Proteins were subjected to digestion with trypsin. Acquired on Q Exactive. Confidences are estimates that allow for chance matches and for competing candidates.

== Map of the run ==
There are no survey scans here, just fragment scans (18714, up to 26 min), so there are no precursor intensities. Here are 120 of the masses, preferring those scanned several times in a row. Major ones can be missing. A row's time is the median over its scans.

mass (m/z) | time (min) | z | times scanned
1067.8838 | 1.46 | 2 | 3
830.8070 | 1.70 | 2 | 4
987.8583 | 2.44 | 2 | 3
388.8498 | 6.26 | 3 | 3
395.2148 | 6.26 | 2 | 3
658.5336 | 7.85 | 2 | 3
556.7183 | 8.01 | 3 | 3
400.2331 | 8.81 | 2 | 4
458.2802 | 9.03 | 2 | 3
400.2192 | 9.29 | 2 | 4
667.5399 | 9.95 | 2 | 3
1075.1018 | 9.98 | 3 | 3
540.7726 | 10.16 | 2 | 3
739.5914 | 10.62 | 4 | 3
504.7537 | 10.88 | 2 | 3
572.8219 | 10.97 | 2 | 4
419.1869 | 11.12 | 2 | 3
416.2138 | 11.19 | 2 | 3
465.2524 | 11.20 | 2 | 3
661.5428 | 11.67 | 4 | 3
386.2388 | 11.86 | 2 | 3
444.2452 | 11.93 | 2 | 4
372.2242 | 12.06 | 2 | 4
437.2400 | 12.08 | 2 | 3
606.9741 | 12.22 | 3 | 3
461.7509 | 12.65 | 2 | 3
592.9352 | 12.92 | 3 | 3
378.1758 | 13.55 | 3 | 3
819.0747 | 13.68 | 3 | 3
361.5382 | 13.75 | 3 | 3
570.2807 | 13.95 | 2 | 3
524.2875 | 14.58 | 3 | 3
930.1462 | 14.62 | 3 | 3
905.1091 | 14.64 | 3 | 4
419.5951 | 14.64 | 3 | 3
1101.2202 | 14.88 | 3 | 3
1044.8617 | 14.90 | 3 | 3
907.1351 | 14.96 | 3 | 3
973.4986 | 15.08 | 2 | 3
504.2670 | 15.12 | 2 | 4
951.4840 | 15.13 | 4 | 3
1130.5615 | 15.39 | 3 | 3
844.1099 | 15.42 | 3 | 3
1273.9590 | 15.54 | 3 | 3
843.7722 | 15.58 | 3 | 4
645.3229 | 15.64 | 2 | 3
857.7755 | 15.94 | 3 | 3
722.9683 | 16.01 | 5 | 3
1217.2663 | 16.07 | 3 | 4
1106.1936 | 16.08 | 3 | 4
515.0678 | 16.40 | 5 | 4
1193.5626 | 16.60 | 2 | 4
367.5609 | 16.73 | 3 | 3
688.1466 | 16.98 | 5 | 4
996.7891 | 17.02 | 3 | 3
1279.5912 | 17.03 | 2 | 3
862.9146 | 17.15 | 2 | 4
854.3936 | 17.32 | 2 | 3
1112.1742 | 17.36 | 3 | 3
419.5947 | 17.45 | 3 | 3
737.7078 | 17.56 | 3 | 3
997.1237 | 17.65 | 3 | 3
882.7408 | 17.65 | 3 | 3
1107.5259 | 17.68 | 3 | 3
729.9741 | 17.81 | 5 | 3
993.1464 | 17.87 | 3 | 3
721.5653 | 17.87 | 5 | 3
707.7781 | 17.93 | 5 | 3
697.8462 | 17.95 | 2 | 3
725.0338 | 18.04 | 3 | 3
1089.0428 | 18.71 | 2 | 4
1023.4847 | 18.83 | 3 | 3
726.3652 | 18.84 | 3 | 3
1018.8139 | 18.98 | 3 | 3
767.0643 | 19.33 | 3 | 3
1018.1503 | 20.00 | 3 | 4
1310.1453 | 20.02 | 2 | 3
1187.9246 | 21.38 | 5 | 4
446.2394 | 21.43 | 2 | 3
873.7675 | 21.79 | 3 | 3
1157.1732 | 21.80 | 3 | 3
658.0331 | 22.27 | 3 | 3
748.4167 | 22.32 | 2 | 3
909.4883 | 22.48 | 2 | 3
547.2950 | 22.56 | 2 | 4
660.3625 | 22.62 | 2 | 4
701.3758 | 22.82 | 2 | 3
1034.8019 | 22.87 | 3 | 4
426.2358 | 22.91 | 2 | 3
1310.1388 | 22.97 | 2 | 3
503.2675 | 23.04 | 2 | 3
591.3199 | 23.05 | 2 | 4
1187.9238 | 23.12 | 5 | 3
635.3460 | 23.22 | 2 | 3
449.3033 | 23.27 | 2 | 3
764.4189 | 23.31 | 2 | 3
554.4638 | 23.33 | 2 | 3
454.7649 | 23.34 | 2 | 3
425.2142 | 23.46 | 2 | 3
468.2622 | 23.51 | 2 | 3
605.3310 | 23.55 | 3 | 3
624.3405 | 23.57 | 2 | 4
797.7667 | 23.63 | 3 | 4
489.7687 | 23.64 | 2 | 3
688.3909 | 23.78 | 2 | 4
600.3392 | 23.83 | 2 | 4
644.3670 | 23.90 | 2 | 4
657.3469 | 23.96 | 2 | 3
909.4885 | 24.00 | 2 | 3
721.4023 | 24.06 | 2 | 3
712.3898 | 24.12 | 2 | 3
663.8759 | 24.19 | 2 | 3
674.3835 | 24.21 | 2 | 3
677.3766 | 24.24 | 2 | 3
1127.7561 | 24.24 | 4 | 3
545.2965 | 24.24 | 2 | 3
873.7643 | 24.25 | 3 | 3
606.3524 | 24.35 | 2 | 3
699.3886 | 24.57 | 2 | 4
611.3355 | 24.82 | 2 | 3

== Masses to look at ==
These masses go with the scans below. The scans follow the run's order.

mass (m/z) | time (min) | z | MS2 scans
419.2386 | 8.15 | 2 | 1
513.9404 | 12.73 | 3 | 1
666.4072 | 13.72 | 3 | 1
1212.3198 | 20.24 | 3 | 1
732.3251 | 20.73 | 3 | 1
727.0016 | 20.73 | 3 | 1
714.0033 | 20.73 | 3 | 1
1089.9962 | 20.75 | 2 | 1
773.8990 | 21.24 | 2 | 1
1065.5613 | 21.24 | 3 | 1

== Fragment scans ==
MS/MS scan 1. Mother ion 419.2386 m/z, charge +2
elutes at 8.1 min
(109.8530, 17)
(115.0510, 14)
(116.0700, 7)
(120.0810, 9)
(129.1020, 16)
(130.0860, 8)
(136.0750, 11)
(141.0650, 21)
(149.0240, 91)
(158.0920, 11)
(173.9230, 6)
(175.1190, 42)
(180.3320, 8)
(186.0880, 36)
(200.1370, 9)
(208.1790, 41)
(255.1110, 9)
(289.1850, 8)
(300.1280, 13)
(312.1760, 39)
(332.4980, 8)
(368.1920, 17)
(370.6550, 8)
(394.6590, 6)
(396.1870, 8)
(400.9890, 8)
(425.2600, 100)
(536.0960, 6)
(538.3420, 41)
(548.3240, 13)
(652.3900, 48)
What each peak is:
- a2+, 158.0920
- y1+, 175.1190
- b2+, 186.0880
- b3+, 300.1280
- b4-NH3+, 396.1870
- y3+, 425.2600
- y4+, 538.3420
- y5+, 652.3900
Interpretation: NANIHLR
ID confidence: probable, 90%

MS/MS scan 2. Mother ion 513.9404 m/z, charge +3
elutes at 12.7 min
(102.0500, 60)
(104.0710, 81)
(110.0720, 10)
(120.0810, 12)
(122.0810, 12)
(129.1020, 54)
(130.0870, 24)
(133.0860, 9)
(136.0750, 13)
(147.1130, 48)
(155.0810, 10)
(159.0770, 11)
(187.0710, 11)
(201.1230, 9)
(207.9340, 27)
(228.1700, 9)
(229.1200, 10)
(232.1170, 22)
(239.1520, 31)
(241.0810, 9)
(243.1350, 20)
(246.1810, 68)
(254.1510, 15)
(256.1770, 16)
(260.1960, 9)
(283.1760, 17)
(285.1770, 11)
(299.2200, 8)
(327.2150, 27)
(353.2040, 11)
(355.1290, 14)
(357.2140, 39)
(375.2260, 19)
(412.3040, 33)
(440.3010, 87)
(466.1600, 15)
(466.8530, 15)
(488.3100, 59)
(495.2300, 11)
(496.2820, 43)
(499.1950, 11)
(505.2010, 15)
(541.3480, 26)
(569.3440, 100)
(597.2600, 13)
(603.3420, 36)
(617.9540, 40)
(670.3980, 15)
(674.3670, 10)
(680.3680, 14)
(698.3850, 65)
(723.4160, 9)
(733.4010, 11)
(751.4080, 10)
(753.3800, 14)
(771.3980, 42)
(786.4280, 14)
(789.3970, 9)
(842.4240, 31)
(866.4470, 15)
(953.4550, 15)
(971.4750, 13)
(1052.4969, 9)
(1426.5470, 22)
What each peak is:
- b2-NH3++, 120.0810
- y1-H2O+, 129.1020
- y1-NH3+, 130.0870
- y1+, 147.1130
- internal-AD-CO, 159.0770
- internal-AD, 187.0710
- internal-DL-CO, 201.1230
- y2-H2O+, 228.1700
- internal-DL, 229.1200
- b2-NH3+, 239.1520
- internal-LE, 243.1350
- y2+, 246.1810
- b2+, 256.1770
- b5++, 285.1770
- a3+, 299.2200
- b3+, 327.2150
- internal-AN[Ammonia-loss]AD, 355.1290
- y3-H2O+, 357.2140
- y3+, 375.2260
- a4+, 412.3040
- b4+, 440.3010
- y4+, 488.3100
- a5+, 541.3480
- b5+, 569.3440
- y5+, 603.3420
- y6+, 674.3670
- b6-H2O+, 680.3680
- b6+, 698.3850
- b7-H2O+, 751.4080
- y7-H2O+, 753.3800
- y7+, 771.3980
- y8+, 842.4240
- b8+, 866.4470
- y9-H2O+, 953.4550
- y9+, 971.4750
- b10+, 1052.4969
Interpretation: VRALEEAN[Ammonia-loss]ADLEVK
ID confidence: likely, 75%

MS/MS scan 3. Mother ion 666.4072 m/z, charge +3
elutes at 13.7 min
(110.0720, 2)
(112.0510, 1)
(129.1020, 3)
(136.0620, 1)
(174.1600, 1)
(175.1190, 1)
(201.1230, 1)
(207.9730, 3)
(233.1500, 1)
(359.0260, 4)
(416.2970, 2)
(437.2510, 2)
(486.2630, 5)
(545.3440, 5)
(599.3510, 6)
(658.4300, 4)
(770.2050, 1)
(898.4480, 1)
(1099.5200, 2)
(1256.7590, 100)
What each peak is: none
Interpretation: no confident match

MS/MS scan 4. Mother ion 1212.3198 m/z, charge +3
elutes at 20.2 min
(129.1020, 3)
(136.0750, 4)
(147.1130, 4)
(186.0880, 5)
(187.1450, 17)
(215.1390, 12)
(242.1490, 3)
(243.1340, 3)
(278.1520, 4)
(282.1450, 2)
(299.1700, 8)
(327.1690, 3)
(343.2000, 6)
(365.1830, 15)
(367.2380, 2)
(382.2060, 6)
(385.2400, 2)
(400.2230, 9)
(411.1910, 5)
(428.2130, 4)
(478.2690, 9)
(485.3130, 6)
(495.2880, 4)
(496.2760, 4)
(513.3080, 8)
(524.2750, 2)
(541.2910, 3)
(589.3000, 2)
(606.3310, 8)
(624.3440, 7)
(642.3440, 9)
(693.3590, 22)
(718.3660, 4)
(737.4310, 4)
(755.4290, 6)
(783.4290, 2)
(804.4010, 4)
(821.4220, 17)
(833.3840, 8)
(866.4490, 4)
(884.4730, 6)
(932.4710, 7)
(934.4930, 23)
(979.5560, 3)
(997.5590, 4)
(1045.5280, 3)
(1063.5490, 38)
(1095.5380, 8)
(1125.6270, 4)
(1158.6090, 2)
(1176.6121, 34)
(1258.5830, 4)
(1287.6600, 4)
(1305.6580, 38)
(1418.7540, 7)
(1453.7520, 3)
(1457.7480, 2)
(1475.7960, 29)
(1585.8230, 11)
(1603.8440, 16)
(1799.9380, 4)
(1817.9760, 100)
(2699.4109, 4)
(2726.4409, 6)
What each peak is: none
Interpretation: no reliable match

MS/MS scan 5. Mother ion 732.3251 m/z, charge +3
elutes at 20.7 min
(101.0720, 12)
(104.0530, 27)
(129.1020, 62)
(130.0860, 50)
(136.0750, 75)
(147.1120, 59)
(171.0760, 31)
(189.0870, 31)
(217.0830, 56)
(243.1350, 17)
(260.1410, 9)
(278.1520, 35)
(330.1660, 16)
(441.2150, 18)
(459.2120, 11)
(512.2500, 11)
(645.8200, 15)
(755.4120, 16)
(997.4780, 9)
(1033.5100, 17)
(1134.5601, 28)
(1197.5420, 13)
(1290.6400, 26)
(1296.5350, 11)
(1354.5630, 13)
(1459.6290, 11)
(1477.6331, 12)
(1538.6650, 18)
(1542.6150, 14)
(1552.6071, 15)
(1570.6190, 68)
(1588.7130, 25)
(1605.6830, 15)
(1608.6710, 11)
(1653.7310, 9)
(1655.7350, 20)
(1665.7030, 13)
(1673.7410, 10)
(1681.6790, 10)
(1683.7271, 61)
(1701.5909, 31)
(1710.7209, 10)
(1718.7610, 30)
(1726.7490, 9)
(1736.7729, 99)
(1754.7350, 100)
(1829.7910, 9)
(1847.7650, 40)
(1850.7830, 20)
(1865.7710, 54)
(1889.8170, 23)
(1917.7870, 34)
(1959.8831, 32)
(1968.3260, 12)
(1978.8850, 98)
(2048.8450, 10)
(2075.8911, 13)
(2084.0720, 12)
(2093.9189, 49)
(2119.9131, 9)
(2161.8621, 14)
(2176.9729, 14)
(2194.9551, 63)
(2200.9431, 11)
What each peak is:
- immonium Q, 101.0720
- immonium M, 104.0530
- y1-H2O+, 129.1020
- y1-NH3+, 130.0860
- immonium Y, 136.0750
- y1+, 147.1120
- a2+, 189.0870
- b2+, 217.0830
- internal-LE, 243.1350
- y2-H2O+, 260.1410
- y2+, 278.1520
- b3+, 330.1660
- y3+, 441.2150
- b4+, 459.2120
- y4+, 512.2500
- y8+, 997.4780
- y12-H2O+, 1459.6290
- y12+, 1477.6331
- a13+, 1542.6150
- b13-H2O+, 1552.6071
- b13+, 1570.6190
- y13-NH3+, 1588.7130
- y13+, 1605.6830
- b14-H2O+, 1665.7030
- b14+, 1683.7271
- y14-H2O+, 1718.7610
- a15+, 1726.7490
- y14+, 1736.7729
- b15+, 1754.7350
- y15-H2O+, 1847.7650
- y15+, 1865.7710
- a16+, 1889.8170
- b16+, 1917.7870
- y16+, 1978.8850
- b17+, 2048.8450
- y17-H2O+, 2075.8911
- y17+, 2093.9189
- precursor+, 2194.9551
Interpretation: TDLEMQIESLNEELAYMK and a calcium ion in place of two protons (+37.947 Da), position not fixed by the fragments
ID confidence: probable, 90%

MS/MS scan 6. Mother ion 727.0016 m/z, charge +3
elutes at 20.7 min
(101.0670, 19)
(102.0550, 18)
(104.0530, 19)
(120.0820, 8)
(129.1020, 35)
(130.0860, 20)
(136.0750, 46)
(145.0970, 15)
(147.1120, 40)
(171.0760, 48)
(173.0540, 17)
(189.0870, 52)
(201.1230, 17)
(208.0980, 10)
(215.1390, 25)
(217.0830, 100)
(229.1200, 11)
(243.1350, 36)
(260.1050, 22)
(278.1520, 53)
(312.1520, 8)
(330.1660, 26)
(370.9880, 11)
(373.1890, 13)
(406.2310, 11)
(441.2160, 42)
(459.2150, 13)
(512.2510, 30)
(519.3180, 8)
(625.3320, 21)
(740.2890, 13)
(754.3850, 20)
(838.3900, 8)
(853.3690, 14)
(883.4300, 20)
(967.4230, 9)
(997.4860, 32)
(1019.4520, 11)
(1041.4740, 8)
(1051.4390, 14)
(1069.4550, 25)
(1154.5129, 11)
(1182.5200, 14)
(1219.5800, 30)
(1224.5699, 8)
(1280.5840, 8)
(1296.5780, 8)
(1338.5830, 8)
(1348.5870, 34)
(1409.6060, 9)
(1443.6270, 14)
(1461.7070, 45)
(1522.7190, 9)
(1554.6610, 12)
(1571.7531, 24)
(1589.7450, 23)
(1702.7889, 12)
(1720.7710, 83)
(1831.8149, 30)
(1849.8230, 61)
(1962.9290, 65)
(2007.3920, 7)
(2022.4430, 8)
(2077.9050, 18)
What each peak is: none
Interpretation: no confident match

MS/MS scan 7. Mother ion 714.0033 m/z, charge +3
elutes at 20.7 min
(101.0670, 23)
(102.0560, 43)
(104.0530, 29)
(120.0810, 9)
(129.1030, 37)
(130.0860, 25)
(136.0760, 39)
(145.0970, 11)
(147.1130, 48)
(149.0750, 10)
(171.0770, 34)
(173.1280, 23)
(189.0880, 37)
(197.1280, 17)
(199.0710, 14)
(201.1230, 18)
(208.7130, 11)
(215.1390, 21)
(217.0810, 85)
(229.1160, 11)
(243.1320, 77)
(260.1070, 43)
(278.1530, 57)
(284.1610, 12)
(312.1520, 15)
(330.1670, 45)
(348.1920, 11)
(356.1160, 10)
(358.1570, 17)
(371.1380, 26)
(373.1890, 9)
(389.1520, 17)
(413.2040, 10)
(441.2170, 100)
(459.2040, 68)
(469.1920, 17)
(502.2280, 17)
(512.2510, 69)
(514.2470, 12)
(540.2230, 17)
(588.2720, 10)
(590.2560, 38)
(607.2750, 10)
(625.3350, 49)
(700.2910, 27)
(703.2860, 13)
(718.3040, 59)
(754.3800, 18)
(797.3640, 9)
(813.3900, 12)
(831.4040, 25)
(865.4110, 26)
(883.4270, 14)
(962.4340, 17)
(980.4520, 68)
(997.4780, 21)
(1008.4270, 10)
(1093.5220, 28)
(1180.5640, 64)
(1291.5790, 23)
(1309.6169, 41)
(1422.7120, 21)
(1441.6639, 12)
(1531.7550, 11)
Against scan 5, the neutral mass is about 54.97 Da lighter. The peaks in common include that scan's b2+, b3+, b4+, y1+, y2+, y3+ and y4+.
What each peak is:
- immonium E, 102.0560
- immonium M, 104.0530
- y1-H2O+, 129.1030
- y1-NH3+, 130.0860
- immonium Y, 136.0760
- y1+, 147.1130
- internal-SL-CO, 173.1280
- a2+, 189.0880
- b2-H2O+, 199.0710
- internal-SL, 201.1230
- internal-LE-CO, 215.1390
- b2+, 217.0810
- internal-LE, 243.1320
- internal-MQ, 260.1070
- y2+, 278.1530
- b3-H2O+, 312.1520
- b3+, 330.1670
- internal-LAY, 348.1920
- internal-EMQ-H2O, 371.1380
- internal-MQI, 373.1890
- internal-EMQ, 389.1520
- y3+, 441.2170
- b4+, 459.2040
- internal-LN[Ammonia-loss]EE, 469.1920
- y4+, 512.2510
- b5+, 590.2560
- y5+, 625.3350
- b6-H2O+, 700.2910
- b6+, 718.3040
- y6+, 754.3800
- b7-H2O+, 813.3900
- b7+, 831.4040
- y7-H2O+, 865.4110
- y7+, 883.4270
- y8-H2O+, 962.4340
- y8+, 980.4520
- y9+, 1093.5220
- y10+, 1180.5640
- y11-H2O+, 1291.5790
- y11+, 1309.6169
Interpretation: TDLEMQIESLN[Ammonia-loss]EELAYMK
ID confidence: likely, 75%

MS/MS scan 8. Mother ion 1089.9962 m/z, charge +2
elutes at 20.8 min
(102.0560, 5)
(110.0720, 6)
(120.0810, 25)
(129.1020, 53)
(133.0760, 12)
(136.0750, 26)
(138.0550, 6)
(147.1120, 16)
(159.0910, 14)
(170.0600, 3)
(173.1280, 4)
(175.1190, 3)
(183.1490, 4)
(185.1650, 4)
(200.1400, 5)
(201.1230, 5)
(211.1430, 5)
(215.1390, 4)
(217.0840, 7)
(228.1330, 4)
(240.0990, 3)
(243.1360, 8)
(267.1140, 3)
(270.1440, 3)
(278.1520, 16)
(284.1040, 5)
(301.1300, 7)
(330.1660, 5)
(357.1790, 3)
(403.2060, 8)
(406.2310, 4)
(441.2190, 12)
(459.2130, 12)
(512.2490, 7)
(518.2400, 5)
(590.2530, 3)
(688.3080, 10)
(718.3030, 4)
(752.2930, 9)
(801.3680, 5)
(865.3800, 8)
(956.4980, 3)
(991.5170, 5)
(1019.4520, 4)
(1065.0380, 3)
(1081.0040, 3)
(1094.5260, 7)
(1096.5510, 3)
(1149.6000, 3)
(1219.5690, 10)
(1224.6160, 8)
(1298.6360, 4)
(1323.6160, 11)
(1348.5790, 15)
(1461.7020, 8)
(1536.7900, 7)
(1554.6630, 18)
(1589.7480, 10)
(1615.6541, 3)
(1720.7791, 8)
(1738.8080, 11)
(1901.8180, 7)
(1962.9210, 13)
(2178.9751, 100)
Against scan 5, the neutral mass is about 15.98 Da lighter. The peaks in common include that scan's b2+, b3+, b4+, y1+, y2+, y3+ and y4+. Shifted by that mass: scan 5's b13+ to 1554.6630, b16+ to 1901.8180, y14+ to 1720.7791, y16+ to 1962.9210.
What each peak is:
- immonium E, 102.0560
- y1-H2O+, 129.1020
- immonium Y, 136.0750
- y1+, 147.1120
- b2+, 217.0840
- y2+, 278.1520
- b3+, 330.1660
- y3+, 441.2190
- b4+, 459.2130
- y4+, 512.2490
- b5+, 590.2530
- b6+, 718.3030
- y8+, 1019.4520
- precursor-H2O++, 1081.0040
- y10+, 1219.5690
- y12+, 1461.7020
- b13+, 1554.6630
- y13+, 1589.7480
- y14+, 1720.7791
- b15+, 1738.8080
- b16+, 1901.8180
- y16+, 1962.9210
Interpretation: TDLEMQIESLNEELAYMK and a sodium ion in place of a proton (+21.982 Da), position not fixed by the fragments
ID confidence: probable, 90%

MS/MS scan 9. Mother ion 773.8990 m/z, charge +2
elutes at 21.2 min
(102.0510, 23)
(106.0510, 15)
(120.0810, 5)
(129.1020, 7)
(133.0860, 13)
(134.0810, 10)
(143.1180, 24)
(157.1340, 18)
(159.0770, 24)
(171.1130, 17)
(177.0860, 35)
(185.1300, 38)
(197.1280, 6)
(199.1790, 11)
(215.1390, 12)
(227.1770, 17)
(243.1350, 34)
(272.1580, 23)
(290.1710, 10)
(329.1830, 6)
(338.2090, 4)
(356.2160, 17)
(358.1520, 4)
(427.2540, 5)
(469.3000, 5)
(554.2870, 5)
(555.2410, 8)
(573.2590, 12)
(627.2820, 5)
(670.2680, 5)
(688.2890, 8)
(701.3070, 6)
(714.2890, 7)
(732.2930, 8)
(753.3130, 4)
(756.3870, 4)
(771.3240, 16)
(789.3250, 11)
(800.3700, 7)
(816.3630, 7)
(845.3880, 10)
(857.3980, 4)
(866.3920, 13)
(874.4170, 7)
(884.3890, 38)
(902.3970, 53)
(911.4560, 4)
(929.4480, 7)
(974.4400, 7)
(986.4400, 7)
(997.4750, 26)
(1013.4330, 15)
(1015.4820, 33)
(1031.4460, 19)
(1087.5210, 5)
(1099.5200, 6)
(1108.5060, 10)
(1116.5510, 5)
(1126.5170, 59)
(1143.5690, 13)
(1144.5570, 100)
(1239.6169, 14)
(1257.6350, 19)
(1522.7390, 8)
What each peak is:
- y1+, 106.0510
- a2+, 143.1180
- internal-LA-CO, 157.1340
- y2-H2O+, 159.0770
- b2+, 171.1130
- y2+, 177.0860
- internal-LA, 185.1300
- internal-TL-H2O, 197.1280
- internal-LI-CO, 199.1790
- internal-TL, 215.1390
- internal-LI, 227.1770
- internal-IE, 243.1350
- y3-H2O+, 272.1580
- y3+, 290.1710
- b4+, 329.1830
- internal-LIE-H2O, 338.2090
- internal-LIE, 356.2160
- internal-EILA, 427.2540
- internal-LIEI, 469.3000
- b6-H2O+, 555.2410
- b6+, 573.2590
- b7-H2O+, 670.2680
- b7+, 688.2890
- b8-H2O+, 771.3240
- b8+, 789.3250
- a9+, 874.4170
- b9-H2O+, 884.3890
- b9+, 902.3970
- b10-H2O+, 997.4750
- b10+, 1015.4820
- a11+, 1116.5510
- b11-H2O+, 1126.5170
- b11+, 1144.5570
- b12-H2O+, 1239.6169
- b12+, 1257.6350
Interpretation: GLGTDEDTLIEILAS
ID confidence: confident, 99%

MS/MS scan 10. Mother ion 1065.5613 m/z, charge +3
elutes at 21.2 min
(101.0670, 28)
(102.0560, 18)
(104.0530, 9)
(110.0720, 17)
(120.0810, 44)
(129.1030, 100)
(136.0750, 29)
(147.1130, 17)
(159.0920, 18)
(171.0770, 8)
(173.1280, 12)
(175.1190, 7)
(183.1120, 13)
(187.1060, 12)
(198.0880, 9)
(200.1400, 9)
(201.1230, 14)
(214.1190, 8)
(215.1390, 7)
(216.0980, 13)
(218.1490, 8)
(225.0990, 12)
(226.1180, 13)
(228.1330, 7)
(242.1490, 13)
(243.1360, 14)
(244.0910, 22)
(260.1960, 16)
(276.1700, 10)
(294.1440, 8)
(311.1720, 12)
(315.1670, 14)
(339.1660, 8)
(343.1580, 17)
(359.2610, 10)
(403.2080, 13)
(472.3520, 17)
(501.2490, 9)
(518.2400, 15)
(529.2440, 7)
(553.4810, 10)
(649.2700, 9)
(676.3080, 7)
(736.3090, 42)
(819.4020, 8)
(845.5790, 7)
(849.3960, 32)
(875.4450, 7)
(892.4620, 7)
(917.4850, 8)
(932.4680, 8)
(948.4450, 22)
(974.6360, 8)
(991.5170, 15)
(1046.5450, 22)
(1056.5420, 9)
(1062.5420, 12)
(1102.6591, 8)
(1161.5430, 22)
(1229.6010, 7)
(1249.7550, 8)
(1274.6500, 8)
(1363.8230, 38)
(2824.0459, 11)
What each peak is:
- immonium E, 102.0560
- immonium F, 120.0810
- y1-H2O+, 129.1030
- y1+, 147.1130
- immonium W, 159.0920
- a3+, 216.0980
- internal-GAV, 228.1330
- b3+, 244.0910
- y2+, 260.1960
- a4+, 315.1670
- b4+, 343.1580
- y3+, 359.2610
- y4+, 472.3520
- a5+, 501.2490
- b5+, 529.2440
- b6+, 676.3080
- y7+, 845.5790
- y8+, 974.6360
- b9+, 1046.5450
- b10+, 1161.5430
- y10+, 1249.7550
- b11+, 1274.6500
- y11+, 1363.8230
Interpretation: GADVWFKELDINTDGAVNFQEFLILVIK
ID confidence: confident, 98%

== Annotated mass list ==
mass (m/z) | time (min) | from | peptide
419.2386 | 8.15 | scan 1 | NANIHLR
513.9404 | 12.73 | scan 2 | VRALEEAN[Ammonia-loss]ADLEVK (uncertain)
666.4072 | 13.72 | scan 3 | unassigned
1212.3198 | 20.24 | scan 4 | unassigned
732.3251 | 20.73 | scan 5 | TDLEMQIESLNEELAYMK and a calcium ion in place of two protons (+37.947 Da), position not fixed by the fragments
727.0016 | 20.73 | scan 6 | unassigned
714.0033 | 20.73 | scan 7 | TDLEMQIESLN[Ammonia-loss]EELAYMK (uncertain)
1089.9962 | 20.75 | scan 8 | TDLEMQIESLNEELAYMK, carrying a sodium ion in place of a proton (+21.982 Da) at an undetermined site
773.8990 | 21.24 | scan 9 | GLGTDEDTLIEILAS
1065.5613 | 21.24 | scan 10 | GADVWFKELDINTDGAVNFQEFLILVIK